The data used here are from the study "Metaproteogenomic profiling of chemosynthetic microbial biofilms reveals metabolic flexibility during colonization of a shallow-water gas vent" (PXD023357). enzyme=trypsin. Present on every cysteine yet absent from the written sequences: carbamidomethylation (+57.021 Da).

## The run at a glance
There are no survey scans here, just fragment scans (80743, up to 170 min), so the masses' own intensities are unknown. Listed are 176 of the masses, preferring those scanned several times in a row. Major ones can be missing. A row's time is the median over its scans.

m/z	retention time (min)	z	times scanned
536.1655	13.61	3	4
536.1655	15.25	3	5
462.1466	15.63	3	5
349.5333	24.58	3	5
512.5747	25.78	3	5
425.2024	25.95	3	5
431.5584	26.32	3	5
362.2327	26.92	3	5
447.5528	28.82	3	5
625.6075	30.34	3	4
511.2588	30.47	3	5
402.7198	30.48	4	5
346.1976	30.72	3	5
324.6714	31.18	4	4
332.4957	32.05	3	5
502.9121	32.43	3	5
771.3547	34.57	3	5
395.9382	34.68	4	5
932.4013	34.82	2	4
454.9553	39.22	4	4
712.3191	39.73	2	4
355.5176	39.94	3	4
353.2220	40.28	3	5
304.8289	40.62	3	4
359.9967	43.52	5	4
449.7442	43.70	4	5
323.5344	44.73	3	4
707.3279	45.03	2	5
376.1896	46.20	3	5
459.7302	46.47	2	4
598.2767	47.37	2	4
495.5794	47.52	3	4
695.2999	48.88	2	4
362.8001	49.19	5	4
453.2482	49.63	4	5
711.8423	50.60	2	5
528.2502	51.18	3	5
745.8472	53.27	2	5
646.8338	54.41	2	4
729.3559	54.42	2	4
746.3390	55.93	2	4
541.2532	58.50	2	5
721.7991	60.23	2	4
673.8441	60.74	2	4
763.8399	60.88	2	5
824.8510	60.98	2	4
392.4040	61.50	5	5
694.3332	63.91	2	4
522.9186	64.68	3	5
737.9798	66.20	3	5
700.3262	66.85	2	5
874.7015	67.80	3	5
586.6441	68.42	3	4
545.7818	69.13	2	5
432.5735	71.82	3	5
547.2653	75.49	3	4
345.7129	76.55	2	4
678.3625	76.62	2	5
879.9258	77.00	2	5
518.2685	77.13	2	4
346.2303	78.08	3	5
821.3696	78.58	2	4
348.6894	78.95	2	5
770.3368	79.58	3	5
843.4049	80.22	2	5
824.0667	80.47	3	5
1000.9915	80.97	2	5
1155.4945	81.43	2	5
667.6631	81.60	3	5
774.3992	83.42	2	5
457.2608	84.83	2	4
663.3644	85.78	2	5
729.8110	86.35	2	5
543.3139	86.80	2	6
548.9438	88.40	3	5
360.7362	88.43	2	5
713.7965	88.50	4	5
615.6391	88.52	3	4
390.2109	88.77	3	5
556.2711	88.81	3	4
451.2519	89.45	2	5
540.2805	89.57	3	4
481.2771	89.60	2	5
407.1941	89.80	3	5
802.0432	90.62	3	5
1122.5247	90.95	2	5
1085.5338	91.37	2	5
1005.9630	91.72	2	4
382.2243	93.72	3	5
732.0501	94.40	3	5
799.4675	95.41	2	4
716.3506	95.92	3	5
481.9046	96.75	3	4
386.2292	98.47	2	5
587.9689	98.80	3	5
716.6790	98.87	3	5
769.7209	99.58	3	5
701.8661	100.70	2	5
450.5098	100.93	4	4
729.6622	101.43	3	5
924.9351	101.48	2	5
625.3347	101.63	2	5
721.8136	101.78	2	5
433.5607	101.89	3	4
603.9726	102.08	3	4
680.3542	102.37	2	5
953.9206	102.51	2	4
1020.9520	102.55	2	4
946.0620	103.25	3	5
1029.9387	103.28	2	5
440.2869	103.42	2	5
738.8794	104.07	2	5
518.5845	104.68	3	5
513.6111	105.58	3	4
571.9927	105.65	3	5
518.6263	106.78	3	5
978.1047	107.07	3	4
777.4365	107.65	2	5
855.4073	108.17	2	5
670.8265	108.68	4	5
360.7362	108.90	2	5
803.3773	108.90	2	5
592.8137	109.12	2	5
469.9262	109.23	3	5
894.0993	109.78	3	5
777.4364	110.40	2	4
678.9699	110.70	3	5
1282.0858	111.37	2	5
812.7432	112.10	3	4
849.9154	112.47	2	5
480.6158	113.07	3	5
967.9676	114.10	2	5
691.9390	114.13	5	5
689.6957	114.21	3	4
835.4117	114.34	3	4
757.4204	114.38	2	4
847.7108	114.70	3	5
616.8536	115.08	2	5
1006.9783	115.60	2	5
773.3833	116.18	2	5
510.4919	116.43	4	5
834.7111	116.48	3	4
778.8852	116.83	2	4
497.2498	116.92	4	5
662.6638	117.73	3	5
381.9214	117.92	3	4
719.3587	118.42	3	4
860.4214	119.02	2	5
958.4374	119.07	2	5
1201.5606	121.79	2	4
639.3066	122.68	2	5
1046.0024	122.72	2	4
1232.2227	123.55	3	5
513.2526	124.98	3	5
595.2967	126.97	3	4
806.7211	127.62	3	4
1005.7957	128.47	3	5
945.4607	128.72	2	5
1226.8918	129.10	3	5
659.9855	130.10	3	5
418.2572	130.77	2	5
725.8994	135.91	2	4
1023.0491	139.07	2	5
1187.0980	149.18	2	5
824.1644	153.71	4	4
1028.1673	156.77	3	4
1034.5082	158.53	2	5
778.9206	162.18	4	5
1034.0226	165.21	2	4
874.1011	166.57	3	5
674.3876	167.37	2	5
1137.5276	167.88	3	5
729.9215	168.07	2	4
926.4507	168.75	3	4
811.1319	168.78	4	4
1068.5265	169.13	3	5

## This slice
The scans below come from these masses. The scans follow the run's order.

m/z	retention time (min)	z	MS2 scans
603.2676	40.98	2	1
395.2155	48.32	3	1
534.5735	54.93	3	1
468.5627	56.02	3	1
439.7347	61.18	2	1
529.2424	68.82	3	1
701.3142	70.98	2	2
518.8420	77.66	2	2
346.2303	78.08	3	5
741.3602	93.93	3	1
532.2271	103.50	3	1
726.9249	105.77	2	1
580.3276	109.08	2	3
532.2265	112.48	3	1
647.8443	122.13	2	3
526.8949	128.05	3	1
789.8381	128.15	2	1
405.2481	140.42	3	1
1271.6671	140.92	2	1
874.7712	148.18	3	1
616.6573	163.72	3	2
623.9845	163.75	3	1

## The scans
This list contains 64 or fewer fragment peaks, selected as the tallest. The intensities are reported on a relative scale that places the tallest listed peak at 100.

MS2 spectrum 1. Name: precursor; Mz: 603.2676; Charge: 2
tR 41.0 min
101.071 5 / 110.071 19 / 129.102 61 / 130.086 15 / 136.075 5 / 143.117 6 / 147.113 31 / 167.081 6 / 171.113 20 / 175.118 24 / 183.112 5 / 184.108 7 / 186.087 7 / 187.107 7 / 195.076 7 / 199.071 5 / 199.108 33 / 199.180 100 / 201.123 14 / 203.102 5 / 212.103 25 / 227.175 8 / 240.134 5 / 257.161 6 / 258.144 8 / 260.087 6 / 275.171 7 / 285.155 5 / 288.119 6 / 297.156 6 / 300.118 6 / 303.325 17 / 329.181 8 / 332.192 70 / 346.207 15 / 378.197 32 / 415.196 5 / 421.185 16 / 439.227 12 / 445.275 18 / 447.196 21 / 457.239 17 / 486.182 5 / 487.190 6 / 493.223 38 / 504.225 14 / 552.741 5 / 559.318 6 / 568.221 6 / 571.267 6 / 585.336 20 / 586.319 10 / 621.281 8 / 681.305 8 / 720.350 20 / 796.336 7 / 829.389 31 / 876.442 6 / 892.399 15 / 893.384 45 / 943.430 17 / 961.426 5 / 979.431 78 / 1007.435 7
Call: TPNPDIM[+15.9949]CNK (confident, 99%)
Peak labels:
129.10: y1-H2O
130.09: y1-NH3
147.11: y1
171.11: a2
199.11: b2
285.16: a3
415.20: y7-CH4SO 2+
421.19: y3
447.20: y7 2+
504.23: y4-CH4SO
552.74: y9 2+
568.22: y4
571.27: parent-CH4SO 2+
621.28: b6-NH3
681.31: y5
796.34: y6
829.39: y7-CH4SO
893.38: y7
943.43: y8-CH4SO
1007.44: y8

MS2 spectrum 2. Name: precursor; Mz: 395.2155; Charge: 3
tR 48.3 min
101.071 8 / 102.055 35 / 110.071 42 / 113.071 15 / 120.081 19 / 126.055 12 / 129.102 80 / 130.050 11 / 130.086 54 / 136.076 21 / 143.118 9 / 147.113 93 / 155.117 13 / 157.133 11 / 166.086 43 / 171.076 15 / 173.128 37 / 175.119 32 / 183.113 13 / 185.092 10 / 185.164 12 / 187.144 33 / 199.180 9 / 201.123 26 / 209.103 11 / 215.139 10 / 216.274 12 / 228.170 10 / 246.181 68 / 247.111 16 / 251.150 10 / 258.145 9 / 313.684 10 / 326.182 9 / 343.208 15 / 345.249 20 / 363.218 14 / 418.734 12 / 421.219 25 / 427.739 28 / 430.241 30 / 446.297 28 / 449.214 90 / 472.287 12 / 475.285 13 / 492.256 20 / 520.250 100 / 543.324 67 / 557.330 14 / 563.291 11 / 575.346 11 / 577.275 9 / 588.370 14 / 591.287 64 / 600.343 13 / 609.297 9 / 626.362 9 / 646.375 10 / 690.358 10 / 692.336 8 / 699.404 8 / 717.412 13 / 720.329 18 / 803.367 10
Call: ESIHAAETVVK (confident, 99%)
Peak labels:
102.06: a1
110.07: H immonium
129.10: y1-H2O
130.09: y1-NH3
147.11: y1
173.13: y3 2+
183.11: int. SI-H2O
201.12: int. SI
209.10: int. HA
215.14: y4-NH3 2+
228.17: y2-H2O
246.18: y2
251.15: int. IH
345.25: y3
418.73: y8-H2O 2+
427.74: y8 2+
446.30: y4
449.21: b4-H2O
520.25: b5-H2O
557.33: y5-H2O
591.29: b6-H2O
609.30: b6
646.38: y6
699.40: y7-H2O
717.41: y7
720.33: b7-H2O

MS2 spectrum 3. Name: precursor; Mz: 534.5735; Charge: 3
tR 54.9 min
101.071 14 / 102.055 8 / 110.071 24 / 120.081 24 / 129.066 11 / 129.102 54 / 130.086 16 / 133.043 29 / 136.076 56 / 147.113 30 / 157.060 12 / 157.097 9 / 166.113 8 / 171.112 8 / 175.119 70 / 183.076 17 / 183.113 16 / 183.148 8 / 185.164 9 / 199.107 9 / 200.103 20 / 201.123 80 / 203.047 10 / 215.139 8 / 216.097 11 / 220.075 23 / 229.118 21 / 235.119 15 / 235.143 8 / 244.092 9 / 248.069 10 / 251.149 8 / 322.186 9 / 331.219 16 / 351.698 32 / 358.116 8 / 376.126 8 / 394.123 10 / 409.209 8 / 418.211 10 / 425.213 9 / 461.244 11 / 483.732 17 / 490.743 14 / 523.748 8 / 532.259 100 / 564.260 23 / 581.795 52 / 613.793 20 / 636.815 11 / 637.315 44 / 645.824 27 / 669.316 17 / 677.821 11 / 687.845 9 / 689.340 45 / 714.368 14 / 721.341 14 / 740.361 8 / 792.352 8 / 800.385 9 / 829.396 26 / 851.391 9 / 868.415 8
Call: CSQVM[+15.9949]YDELERR (confident, 99%)
Peak labels:
101.07: Q immonium
102.06: E immonium
133.04: a1
136.08: Y immonium
166.11: y2 2+
175.12: y1
220.08: a2
248.07: b2
331.22: y2
351.70: y5 2+
358.12: b3-H2O
376.13: b3
409.21: y6 2+
490.74: y7 2+
532.26: y8-CH4SO 2+
564.26: y8 2+
581.80: y9-CH4SO 2+
613.79: y9 2+
645.82: y10-CH4SO 2+
669.32: y10-NH3 2+
677.82: y10 2+
689.34: y11-CH4SO 2+
721.34: y11 2+
800.39: y6-NH3

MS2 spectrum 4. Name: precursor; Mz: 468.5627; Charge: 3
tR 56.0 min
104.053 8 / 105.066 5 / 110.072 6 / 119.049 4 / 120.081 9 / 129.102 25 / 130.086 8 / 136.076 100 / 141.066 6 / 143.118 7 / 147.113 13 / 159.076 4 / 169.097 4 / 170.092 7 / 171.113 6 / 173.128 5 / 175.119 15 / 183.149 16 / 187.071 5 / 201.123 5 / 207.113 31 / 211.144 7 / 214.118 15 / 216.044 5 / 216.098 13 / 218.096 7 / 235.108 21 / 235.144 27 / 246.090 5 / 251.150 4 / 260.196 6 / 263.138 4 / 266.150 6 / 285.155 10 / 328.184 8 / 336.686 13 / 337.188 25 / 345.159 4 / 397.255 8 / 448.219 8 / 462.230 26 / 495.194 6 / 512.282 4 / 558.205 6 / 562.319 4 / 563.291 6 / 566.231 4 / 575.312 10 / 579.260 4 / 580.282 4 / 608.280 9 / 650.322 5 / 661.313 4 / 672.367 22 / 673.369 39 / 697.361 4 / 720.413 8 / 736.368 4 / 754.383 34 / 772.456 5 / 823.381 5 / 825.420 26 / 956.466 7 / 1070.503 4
Call: YAVNMAGGQDHLK (confident, 99%)
Peak labels:
104.05: M immonium
110.07: H immonium
129.10: y1-H2O
130.09: y1-NH3
136.08: Y immonium
143.12: int. AV-CO
147.11: y1
171.11: int. AV
207.11: a2
214.12: int. VN
218.10: int. NM-CO
235.11: b2
246.09: int. NM
251.15: int. HL
260.20: y2
285.16: int. AVN
345.16: int. VNM
397.26: y3
448.22: b4
512.28: y4
579.26: b5
697.36: y6
736.37: y7-H2O
754.38: y7
825.42: y8
956.47: y9
1070.50: y10

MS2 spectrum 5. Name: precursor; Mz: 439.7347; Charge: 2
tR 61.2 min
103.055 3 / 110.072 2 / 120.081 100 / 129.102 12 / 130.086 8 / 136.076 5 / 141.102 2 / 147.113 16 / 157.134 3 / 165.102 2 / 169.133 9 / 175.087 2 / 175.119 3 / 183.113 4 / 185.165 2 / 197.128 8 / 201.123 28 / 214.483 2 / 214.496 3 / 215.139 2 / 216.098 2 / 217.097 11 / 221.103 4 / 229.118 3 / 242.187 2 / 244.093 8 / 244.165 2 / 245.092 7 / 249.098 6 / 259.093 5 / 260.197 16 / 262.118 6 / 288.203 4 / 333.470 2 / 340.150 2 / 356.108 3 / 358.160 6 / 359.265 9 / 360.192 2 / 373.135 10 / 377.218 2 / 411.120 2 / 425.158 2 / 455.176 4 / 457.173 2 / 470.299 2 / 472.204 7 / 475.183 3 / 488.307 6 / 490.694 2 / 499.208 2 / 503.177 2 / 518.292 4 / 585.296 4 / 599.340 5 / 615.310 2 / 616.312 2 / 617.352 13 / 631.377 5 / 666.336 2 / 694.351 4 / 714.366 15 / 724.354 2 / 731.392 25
Call: FNEEVIK (confident, 98%)
Peak labels:
120.08: F immonium
129.10: y1-H2O
130.09: y1-NH3
147.11: y1
201.12: int. EV-CO
216.10: int. NE-CO
229.12: int. EV
242.19: y2-H2O
244.09: int. NE
245.09: b2-NH3
259.09: int. EE
260.20: y2
262.12: b2
340.15: int. EEV-H2O
358.16: int. EEV
359.27: y3
373.14: int. NEE
470.30: y4-H2O
472.20: int. NEEV
488.31: y4
503.18: b4-NH3
599.34: y5-H2O
617.35: y5
714.37: y6-NH3
731.39: y6

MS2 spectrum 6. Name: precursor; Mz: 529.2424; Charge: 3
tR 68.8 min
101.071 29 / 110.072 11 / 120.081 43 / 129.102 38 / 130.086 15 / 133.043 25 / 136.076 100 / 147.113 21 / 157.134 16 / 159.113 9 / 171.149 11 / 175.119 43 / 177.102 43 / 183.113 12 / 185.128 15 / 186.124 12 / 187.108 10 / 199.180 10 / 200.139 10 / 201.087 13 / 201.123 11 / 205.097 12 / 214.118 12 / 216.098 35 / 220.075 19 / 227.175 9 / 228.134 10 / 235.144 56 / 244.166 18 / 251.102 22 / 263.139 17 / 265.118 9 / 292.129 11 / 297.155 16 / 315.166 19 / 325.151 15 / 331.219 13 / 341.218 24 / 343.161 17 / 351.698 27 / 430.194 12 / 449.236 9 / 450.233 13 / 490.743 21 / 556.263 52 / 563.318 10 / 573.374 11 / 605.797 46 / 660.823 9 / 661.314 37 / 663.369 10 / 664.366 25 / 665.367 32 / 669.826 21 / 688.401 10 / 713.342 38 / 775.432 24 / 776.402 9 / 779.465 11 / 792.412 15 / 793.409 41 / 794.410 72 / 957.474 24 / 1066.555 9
Compared with scan 3, this peptide measures about 15.99 Da lighter. Recurring here: that scan's y1, y2, y5 2+ and y7 2+. Shifted by that mass, divided by the ion's charge: scan 3's y8 2+ to 556.26, y9 2+ to 605.80, y10 2+ to 669.83, y11 2+ to 713.34.
Call: CSQVMYDELERR (confident, 99%)
Peak labels:
101.07: Q immonium
133.04: a1
136.08: Y immonium
175.12: y1
220.08: a2
297.16: int. SQV-H2O
315.17: int. SQV
331.22: y2
351.70: y5 2+
490.74: y7 2+
556.26: y8 2+
605.80: y9 2+
660.82: y10-H2O 2+
661.31: y10-NH3 2+
669.83: y10 2+
713.34: y11 2+

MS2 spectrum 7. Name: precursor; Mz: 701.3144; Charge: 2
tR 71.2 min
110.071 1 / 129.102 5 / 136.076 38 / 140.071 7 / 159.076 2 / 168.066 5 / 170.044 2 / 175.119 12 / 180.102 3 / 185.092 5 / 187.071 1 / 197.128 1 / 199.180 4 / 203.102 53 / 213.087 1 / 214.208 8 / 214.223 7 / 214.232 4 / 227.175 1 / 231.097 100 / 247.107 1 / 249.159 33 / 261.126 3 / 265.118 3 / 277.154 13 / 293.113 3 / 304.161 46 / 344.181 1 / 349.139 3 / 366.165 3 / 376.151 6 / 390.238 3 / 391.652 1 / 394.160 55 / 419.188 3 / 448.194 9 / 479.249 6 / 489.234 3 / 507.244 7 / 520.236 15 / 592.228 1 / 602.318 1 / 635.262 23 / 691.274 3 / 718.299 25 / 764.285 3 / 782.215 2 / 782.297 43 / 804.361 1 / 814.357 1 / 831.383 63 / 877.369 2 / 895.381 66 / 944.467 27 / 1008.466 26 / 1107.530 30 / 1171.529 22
Call: unidentified

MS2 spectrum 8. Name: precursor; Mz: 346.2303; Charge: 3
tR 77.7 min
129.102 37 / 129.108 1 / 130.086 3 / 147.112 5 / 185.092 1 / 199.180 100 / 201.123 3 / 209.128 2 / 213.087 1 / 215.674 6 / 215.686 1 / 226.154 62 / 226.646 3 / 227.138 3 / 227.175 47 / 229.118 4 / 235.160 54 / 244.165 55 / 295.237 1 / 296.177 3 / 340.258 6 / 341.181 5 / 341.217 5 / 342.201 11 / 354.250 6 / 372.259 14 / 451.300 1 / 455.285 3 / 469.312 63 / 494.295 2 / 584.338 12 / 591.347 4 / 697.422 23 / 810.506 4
Call: IIILDPKPK (confident, 99%)
Peak labels:
129.10: y1-H2O
130.09: y1-NH3
147.11: y1
185.09: int. DP-CO
199.18: a2
201.12: int. LD-CO
213.09: int. DP
226.15: y2-H2O
226.65: y4-NH3 2+
227.14: y2-NH3
227.18: b2
229.12: int. LD
235.16: y4 2+
244.17: y2
340.26: b3
341.18: int. DPK
342.20: int. ILD
354.25: y3-H2O
372.26: y3
451.30: y4-H2O
455.29: int. IILD
469.31: y4
584.34: y5
697.42: y6
810.51: y7

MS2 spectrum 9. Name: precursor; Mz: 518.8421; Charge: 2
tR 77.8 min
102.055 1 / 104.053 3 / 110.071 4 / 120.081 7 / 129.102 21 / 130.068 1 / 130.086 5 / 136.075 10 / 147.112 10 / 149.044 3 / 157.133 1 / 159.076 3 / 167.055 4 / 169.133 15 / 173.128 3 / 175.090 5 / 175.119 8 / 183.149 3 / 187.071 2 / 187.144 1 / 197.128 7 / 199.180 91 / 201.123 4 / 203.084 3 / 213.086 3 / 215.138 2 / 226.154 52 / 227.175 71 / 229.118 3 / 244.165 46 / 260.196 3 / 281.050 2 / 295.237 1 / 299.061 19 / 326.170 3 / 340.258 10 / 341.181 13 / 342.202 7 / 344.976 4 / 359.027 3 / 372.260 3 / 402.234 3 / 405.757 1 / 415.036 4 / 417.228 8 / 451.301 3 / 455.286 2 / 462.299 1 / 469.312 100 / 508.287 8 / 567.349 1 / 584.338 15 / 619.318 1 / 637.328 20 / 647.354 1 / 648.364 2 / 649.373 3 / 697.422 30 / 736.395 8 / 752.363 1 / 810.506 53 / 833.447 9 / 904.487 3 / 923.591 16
Same neutral mass as scan 8, at another charge and at about the same time. Shared peaks include scan 8's b3, y1, y2, y3, y4, y5, y6 and y7.
Call: IIILDPKPK (confident, 99%)
Peak labels:
129.10: y1-H2O
130.09: y1-NH3
147.11: y1
199.18: a2
201.12: int. LD-CO
213.09: int. DP
226.15: y2-H2O
227.18: b2
229.12: int. LD
244.17: y2
326.17: int. LDP
340.26: b3
341.18: int. DPK
342.20: int. ILD
372.26: y3
405.76: y7 2+
451.30: y4-H2O
455.29: int. IILD
462.30: y8 2+
469.31: y4
584.34: y5
697.42: y6
810.51: y7
923.59: y8
Likely interfering peptide: MAPVEAYVR/2 at m/z 518.27, with y1 175.12, b2 203.08, y4 508.29, y5 637.33, y6 736.40, y7 833.45, y8 904.49

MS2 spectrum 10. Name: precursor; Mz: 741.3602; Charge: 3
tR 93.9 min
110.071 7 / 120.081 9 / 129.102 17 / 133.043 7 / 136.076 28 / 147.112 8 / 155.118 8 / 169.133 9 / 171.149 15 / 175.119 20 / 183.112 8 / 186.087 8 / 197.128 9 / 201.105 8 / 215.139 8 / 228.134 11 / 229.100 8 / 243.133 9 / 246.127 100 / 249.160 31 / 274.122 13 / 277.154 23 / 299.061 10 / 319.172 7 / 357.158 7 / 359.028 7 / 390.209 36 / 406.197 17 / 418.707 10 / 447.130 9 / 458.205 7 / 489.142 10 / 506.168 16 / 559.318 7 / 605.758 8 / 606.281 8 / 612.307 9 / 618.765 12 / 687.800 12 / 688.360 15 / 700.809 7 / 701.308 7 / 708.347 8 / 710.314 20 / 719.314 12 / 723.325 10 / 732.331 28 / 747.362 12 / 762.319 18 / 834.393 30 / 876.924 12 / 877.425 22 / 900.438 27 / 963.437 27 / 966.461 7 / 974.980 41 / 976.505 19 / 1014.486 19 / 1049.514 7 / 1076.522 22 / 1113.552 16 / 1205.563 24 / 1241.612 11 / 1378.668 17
Call: CIPVCTIHQVNPDEVTSPR (confident, 99%)
Peak labels:
110.07: H immonium
133.04: a1
175.12: y1
246.13: a2
274.12: b2
357.16: int. PVC
458.21: int. PVCT
559.32: y5
612.31: y11-H2O 2+
688.36: y6
708.35: int. PVCTIH
876.92: y15 2+
877.43: y15 2+ isotope
900.44: y8
966.46: y17-NH3 2+
974.98: y17 2+
1014.49: y9
1113.55: y10
1241.61: y11
1378.67: y12

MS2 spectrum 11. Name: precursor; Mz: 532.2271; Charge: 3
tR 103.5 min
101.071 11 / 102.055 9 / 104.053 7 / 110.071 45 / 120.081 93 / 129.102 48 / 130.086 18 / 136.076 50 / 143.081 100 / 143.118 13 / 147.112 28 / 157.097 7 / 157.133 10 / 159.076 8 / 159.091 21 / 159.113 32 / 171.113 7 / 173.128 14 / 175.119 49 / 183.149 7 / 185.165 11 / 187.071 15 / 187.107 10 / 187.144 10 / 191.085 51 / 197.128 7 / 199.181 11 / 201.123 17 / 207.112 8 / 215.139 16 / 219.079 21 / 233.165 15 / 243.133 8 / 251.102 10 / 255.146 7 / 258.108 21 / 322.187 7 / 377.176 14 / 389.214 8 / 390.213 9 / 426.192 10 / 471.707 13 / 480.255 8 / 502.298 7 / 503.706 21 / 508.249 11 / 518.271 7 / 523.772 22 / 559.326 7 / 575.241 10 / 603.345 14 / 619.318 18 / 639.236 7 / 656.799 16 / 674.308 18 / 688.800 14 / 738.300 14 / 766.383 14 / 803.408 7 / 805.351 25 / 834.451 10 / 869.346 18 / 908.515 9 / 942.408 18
Call: AM[+15.9949]ADALHMVM[+15.9949]DSDR (confident, 99%)
Peak labels:
104.05: M immonium
110.07: H immonium
175.12: y1
191.09: a2
219.08: b2
258.11: int. ADA
322.19: int. ALH
377.18: y3
471.71: y8-CH4SO 2+
503.71: y8 2+
575.24: y5-CH4SO
639.24: y5
656.80: y12-CH4SO 2+
674.31: y6-CH4SO
688.80: y12 2+
738.30: y6
805.35: y7-CH4SO
869.35: y7
942.41: y8-CH4SO

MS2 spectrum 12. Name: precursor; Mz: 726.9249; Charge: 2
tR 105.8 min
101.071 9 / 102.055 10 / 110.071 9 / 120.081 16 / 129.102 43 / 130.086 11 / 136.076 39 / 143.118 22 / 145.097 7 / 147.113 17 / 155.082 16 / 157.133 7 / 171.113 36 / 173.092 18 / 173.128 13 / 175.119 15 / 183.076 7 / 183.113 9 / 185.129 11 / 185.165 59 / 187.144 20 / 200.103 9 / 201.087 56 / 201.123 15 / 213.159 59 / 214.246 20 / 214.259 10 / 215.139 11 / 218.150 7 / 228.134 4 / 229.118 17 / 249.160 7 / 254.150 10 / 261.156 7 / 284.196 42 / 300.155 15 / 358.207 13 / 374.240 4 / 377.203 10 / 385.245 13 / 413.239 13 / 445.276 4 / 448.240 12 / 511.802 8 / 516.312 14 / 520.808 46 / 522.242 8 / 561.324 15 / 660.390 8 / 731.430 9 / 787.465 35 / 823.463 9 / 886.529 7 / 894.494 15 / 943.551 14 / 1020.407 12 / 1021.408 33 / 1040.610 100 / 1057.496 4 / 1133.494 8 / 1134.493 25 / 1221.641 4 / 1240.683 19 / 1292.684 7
Call: LVAEPGVGTIAAGVAK (confident, 99%)
Peak labels:
102.06: E immonium
129.10: y1-H2O
130.09: y1-NH3
143.12: int. VA-CO
147.11: y1
155.08: int. PG
157.13: int. IA-CO
171.11: int. VA
173.09: int. AE-CO
183.08: int. AE-H2O
185.13: int. IA
185.17: a2
187.14: int. TI-CO
200.10: int. AAG
201.09: int. AE
201.12: y2-NH3
213.16: b2
215.14: int. TI
218.15: y2
228.13: int. AGV
254.15: int. PGV
284.20: b3
300.16: int. VAE
374.24: y4
385.25: a4
413.24: b4
445.28: y5
511.80: y12-H2O 2+
516.31: y6
520.81: y12 2+
787.47: y9
886.53: y10
943.55: y11
1040.61: y12
1240.68: y14

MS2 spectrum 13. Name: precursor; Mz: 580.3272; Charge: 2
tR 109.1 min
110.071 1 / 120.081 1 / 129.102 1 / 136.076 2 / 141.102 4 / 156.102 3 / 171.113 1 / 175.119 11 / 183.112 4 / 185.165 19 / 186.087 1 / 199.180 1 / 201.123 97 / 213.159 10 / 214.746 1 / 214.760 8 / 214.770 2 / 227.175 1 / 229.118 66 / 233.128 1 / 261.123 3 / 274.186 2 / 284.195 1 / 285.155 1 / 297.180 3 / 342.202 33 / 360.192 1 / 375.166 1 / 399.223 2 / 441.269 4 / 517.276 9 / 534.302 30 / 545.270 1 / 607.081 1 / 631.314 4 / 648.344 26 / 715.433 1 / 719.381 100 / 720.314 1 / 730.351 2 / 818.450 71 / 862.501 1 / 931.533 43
Call: DILVANPYVR (confident, 99%)
Peak labels:
136.08: Y immonium
171.11: int. VA
175.12: y1
185.17: int. LV-CO
186.09: int. AN
199.18: int. IL-CO
201.12: a2
213.16: int. LV
227.18: int. IL
229.12: b2
233.13: int. PY-CO
261.12: int. PY
274.19: y2
284.20: int. LVA
285.16: int. VAN
342.20: b3
360.19: y6 2+
375.17: int. NPY
441.27: b4
517.28: y4-NH3
534.30: y4
631.31: y5-NH3
648.34: y5
719.38: y6
818.45: y7
931.53: y8

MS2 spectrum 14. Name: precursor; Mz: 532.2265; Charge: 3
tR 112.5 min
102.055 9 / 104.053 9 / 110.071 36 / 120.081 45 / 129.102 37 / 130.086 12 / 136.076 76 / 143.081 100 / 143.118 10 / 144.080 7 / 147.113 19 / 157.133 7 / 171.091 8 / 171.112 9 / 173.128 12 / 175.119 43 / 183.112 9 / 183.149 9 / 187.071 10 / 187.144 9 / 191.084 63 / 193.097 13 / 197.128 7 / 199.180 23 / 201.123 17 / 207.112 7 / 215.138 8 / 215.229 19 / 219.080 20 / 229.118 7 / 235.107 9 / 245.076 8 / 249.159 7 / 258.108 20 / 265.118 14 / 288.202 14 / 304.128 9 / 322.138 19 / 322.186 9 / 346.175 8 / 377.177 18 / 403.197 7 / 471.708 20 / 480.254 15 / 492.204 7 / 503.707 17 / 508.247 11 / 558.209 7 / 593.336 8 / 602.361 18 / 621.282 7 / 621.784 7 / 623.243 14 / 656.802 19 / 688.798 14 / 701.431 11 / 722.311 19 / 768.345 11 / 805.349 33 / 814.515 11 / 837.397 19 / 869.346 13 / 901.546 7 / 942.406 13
The same precursor as scan 11, but 9 min later. A modification may sit on another residue here, which would move the fragments between the two sites. Shared peaks include that scan's b2, y1, y3, y7, y8 2+ and y12 2+.
Call: AM[+15.9949]ADALHM[+15.9949]VMDSDR (confident, 99%)
Peak labels:
104.05: M immonium
110.07: H immonium
175.12: y1
191.08: a2
219.08: b2
258.11: int. ADA
322.19: int. ALH
377.18: y3
471.71: y8-CH4SO 2+
492.20: y4
503.71: y8 2+
623.24: y5
656.80: y12-CH4SO 2+
688.80: y12 2+
722.31: y6
805.35: y7-CH4SO
869.35: y7
942.41: y8-CH4SO

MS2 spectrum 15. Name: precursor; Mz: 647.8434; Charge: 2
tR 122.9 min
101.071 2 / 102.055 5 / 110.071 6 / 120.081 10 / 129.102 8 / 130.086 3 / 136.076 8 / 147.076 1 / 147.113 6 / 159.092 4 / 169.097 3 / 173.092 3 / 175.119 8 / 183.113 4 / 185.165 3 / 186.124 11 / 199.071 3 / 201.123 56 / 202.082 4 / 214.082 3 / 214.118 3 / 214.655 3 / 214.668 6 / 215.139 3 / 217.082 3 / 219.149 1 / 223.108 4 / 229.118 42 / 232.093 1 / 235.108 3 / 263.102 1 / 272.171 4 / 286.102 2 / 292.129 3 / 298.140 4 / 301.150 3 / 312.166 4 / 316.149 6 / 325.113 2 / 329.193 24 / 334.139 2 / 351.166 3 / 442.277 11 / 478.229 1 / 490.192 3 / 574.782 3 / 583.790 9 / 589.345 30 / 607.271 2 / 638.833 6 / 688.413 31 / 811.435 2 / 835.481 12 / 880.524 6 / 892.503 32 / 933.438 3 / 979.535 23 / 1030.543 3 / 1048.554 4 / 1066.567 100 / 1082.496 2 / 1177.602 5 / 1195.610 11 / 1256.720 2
Call: VESSGFVFIGPR (confident, 99%)
Peak labels:
102.06: E immonium
120.08: F immonium
175.12: y1
199.07: int. ES-H2O
201.12: a2
214.08: int. SSG-H2O
217.08: int. ES
229.12: b2
232.09: int. SSG
272.17: y2
292.13: int. SGF
298.14: b3-H2O
312.17: y3-NH3
316.15: b3
329.19: y3
442.28: y4
589.35: y5
607.27: b6
638.83: parent-H2O 2+
688.41: y6
835.48: y7
892.50: y8
979.54: y9
1048.55: y10-H2O
1066.57: y10
1177.60: y11-H2O
1195.61: y11

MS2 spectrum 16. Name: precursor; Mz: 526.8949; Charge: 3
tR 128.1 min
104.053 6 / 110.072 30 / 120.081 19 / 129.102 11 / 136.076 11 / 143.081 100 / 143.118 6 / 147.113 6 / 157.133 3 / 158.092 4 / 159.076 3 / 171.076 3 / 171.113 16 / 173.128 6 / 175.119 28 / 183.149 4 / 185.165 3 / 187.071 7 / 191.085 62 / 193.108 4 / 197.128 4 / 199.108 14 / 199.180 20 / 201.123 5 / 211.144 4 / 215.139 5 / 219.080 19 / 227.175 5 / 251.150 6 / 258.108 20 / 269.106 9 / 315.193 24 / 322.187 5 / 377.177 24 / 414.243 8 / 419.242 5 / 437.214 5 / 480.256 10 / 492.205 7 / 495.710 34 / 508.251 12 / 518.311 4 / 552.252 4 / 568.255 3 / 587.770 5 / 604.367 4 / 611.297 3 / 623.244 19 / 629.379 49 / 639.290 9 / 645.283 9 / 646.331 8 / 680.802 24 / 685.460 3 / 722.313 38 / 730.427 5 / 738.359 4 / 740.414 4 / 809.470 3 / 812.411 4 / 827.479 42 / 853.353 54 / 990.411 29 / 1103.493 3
Compared with scan 14, this peptide measures about 15.99 Da lighter. Shared peaks include that scan's b2, y1, y3, y4, y5 and y6. Shifted by that mass, divided by the ion's charge: that scan's y7 to 853.35, y8 2+ to 495.71, y12 2+ to 680.80.
Call: AM[+15.9949]ADALHMVMDSDR (confident, 99%)
Peak labels:
104.05: M immonium
110.07: H immonium
158.09: y1-NH3
159.08: int. AD-CO
175.12: y1
187.07: int. AD
191.09: a2
219.08: b2
251.15: int. LH
258.11: int. ADA
269.11: int. HM
322.19: int. ALH
377.18: y3
437.21: int. DALH
492.21: y4
495.71: y8 2+
552.25: y9 2+
587.77: y10 2+
623.24: y5
645.28: y11 2+
680.80: y12 2+
722.31: y6
853.35: y7
990.41: y8
1103.49: y9

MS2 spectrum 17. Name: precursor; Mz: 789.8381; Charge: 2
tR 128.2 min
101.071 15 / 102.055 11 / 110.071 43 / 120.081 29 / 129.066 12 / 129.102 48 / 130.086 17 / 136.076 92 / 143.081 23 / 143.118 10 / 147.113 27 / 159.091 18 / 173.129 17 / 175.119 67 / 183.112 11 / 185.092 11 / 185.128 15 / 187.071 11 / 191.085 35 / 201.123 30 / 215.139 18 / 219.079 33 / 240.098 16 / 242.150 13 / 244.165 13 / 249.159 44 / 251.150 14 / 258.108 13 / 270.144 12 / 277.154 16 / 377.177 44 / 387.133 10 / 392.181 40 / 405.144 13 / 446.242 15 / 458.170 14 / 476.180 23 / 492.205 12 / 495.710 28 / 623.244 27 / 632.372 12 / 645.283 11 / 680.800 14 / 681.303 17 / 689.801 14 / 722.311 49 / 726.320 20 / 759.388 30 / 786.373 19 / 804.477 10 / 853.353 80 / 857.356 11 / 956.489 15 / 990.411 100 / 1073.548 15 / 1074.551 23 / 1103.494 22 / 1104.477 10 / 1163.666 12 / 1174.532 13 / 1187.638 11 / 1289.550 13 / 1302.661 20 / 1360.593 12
Same neutral mass as scan 16, at another charge and at about the same time. The peaks in common include scan 16's y5, y6, y7, y8, y8 2+, y9, y11 2+ and y12 2+.
Call: AM[+15.9949]ADALHMVMDSDR (confident, 99%)
Peak labels:
110.07: H immonium
175.12: y1
185.13: int. AL
187.07: int. AD
191.09: a2
219.08: b2
251.15: int. LH
258.11: int. ADA
377.18: y3
387.13: b4-H2O
405.14: b4
458.17: b5-H2O
476.18: b5
492.21: y4
495.71: y8 2+
623.24: y5
645.28: y11 2+
680.80: y12 2+
681.30: y12 2+ isotope
722.31: y6
726.32: b7
853.35: y7
857.36: b8
990.41: y8
1103.49: y9
1174.53: y10
1360.59: y12

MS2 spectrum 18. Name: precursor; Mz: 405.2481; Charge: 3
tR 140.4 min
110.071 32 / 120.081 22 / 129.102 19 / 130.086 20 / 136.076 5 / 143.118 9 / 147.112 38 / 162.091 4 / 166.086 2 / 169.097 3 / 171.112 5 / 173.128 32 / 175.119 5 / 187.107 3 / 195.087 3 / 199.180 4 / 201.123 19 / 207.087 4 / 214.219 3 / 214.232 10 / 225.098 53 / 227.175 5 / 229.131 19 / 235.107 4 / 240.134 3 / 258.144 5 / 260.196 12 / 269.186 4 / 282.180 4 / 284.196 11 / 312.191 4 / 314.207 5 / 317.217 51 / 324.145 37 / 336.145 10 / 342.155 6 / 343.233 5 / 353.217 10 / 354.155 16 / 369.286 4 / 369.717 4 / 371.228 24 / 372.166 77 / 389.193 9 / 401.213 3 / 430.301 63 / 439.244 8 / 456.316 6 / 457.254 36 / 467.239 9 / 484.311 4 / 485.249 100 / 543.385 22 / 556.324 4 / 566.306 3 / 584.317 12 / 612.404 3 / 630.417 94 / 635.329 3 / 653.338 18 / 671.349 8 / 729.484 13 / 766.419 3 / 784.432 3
Call: HSFIVSLLGIK (confident, 99%)
Peak labels:
110.07: H immonium
120.08: F immonium
129.10: y1-H2O
130.09: y1-NH3
143.12: int. LG-CO
147.11: y1
169.10: int. VS-H2O
171.11: int. LG
173.13: int. SL-CO
187.11: int. VS
199.18: int. LL-CO
201.12: int. SL
207.09: b2-H2O
225.10: b2
227.18: int. LL
235.11: int. SF
260.20: y2
284.20: int. LLG
314.21: int. SLL
317.22: y3
354.16: b3-H2O
371.23: int. SLLG
372.17: b3
430.30: y4
457.25: a4
467.24: b4-H2O
485.25: b4
543.39: y5
556.32: a5
566.31: b5-H2O
584.32: b5
612.40: y6-H2O
630.42: y6
653.34: b6-H2O
671.35: b6
729.48: y7
766.42: b7-H2O
784.43: b7

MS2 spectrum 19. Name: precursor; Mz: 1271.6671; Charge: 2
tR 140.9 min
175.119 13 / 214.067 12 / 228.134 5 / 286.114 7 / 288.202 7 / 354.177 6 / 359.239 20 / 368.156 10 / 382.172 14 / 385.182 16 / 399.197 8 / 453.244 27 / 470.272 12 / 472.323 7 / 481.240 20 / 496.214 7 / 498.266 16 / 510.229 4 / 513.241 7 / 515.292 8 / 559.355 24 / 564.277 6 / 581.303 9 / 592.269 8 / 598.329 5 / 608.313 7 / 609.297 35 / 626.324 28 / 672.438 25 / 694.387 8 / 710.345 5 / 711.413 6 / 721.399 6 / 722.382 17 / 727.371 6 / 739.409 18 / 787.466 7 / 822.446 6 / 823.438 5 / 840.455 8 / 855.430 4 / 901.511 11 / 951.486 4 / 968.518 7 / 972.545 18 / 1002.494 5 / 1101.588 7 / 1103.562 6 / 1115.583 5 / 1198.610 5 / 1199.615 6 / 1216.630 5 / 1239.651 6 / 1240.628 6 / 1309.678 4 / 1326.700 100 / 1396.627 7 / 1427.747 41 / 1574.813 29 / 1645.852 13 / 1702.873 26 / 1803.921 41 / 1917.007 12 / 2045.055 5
Call: IGGGNVQITGAFTPQEANDISIALR (confident, 99%)
Peak labels:
175.12: y1
228.13: b3
286.11: int. GGGN
288.20: y2
359.24: y3
382.17: b5-NH3
399.20: b5
470.27: a6
472.32: y4
481.24: b6-NH3
498.27: b6
559.36: y5
598.33: a7
608.31: b7-H2O
609.30: b7-NH3
626.32: b7
672.44: y6
711.41: a8
721.40: b8-H2O
722.38: b8-NH3
739.41: b8
787.47: y7
822.45: b9-H2O
840.46: b9
901.51: y8
951.49: b11-NH3
968.52: b11
972.55: y9
1101.59: y10
1115.58: b12
1198.61: b13-H2O
1199.62: b13-H2O isotope
1216.63: b13
1309.68: y12-NH3
1326.70: y12
1427.75: y13
1574.81: y14
1645.85: y15
1702.87: y16
1803.92: y17
1917.01: y18
2045.06: y19

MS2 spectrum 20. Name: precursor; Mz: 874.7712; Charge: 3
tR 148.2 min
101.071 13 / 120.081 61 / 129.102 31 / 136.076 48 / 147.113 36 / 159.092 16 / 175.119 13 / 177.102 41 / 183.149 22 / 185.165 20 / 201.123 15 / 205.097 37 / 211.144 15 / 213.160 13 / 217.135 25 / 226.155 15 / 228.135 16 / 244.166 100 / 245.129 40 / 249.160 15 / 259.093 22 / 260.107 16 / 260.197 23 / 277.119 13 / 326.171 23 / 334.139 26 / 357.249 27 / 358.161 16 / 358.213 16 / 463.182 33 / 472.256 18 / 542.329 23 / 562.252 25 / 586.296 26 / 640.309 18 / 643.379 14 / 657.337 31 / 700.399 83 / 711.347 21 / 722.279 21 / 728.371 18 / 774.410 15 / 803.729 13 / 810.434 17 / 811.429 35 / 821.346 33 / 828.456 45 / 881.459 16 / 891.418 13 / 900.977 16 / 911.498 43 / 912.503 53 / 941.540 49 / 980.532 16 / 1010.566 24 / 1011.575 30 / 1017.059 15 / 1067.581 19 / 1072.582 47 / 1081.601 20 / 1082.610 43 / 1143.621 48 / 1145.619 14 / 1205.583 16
Call: GFEEVCVPFINNAAMLQGTGQLPK via the M+2 peak (confident, 98%)
Peak labels:
101.07: Q immonium
120.08: F immonium
129.10: y1-H2O
147.11: y1
177.10: a2
183.15: int. LP-CO
205.10: b2
211.14: int. LP
217.14: int. PF-CO
226.16: y2-H2O
228.14: int. IN
244.17: y2
245.13: int. PF
259.09: int. EE
260.11: int. VC
277.12: int. FE
334.14: b3
357.25: y3
358.16: int. EEV
358.21: int. PFI
463.18: b4
472.26: int. PFIN
542.33: y5
562.25: b5
586.30: int. PFINN
643.38: y6
657.34: int. PFINNA
700.40: y7
722.28: b6
811.43: y8-NH3
821.35: b7
828.46: y8
941.54: y9
1072.58: y10
1143.62: y11

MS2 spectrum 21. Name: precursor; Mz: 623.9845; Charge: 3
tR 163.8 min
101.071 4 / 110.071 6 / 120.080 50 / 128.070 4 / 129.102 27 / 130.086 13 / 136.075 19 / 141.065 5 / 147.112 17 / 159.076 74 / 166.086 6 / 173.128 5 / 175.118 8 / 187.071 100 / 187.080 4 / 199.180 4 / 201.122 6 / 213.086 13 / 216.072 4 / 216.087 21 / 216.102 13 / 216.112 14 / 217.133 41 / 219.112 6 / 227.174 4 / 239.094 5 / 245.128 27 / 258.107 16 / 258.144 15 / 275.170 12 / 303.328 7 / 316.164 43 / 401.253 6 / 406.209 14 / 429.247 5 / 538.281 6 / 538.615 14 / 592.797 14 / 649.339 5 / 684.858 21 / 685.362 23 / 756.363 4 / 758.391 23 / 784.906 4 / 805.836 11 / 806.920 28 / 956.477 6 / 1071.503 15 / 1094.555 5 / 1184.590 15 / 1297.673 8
Call: unassigned

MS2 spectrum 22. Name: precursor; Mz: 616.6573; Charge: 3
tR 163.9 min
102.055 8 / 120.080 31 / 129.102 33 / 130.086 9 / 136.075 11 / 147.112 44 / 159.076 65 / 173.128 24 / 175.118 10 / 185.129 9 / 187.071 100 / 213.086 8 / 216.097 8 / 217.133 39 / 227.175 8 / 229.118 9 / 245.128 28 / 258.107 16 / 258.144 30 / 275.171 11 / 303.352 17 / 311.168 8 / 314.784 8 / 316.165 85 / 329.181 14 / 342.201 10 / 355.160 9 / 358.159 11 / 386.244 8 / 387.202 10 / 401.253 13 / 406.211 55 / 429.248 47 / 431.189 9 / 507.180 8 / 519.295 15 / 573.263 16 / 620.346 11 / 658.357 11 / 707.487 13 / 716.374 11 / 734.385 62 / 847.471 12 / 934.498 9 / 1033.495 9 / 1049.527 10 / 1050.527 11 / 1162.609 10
Call: DAAPFAILDSINTIMQK (confident, 99%)
Peak labels:
120.08: F immonium
129.10: y1-H2O
130.09: y1-NH3
147.11: y1
159.08: a2
185.13: int. AI
187.07: b2
216.10: int. NT
217.13: int. PF-CO
227.18: int. IL
229.12: int. LD
245.13: int. PF
258.11: b3
258.14: y2-NH3
275.17: y2
316.17: int. APF
329.18: int. INT
342.20: int. ILD
355.16: b4
387.20: int. AAPF
406.21: y3
429.25: int. PFAI
519.30: y4
573.26: b6
620.35: y5
716.37: y6-H2O
734.39: y6
847.47: y7
934.50: y8
1049.53: y9
1050.53: y9 isotope
1162.61: y10

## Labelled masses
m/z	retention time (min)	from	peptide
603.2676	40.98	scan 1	TPNPDIM[+15.9949]CNK
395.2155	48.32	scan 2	ESIHAAETVVK
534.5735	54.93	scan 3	CSQVM[+15.9949]YDELERR
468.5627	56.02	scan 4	YAVNMAGGQDHLK
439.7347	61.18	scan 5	FNEEVIK
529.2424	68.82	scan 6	CSQVMYDELERR
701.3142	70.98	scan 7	unassigned
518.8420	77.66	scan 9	IIILDPKPK
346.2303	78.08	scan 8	IIILDPKPK
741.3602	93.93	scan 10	CIPVCTIHQVNPDEVTSPR
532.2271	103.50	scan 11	AM[+15.9949]ADALHMVM[+15.9949]DSDR
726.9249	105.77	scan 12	LVAEPGVGTIAAGVAK
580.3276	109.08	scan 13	DILVANPYVR
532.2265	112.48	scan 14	AM[+15.9949]ADALHM[+15.9949]VMDSDR
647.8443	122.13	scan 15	VESSGFVFIGPR
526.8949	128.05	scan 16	AM[+15.9949]ADALHMVMDSDR
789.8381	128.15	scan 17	AM[+15.9949]ADALHMVMDSDR
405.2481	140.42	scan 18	HSFIVSLLGIK
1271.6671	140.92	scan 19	IGGGNVQITGAFTPQEANDISIALR
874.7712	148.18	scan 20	GFEEVCVPFINNAAMLQGTGQLPK via the M+2 peak
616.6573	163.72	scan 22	DAAPFAILDSINTIMQK
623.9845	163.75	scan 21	unassigned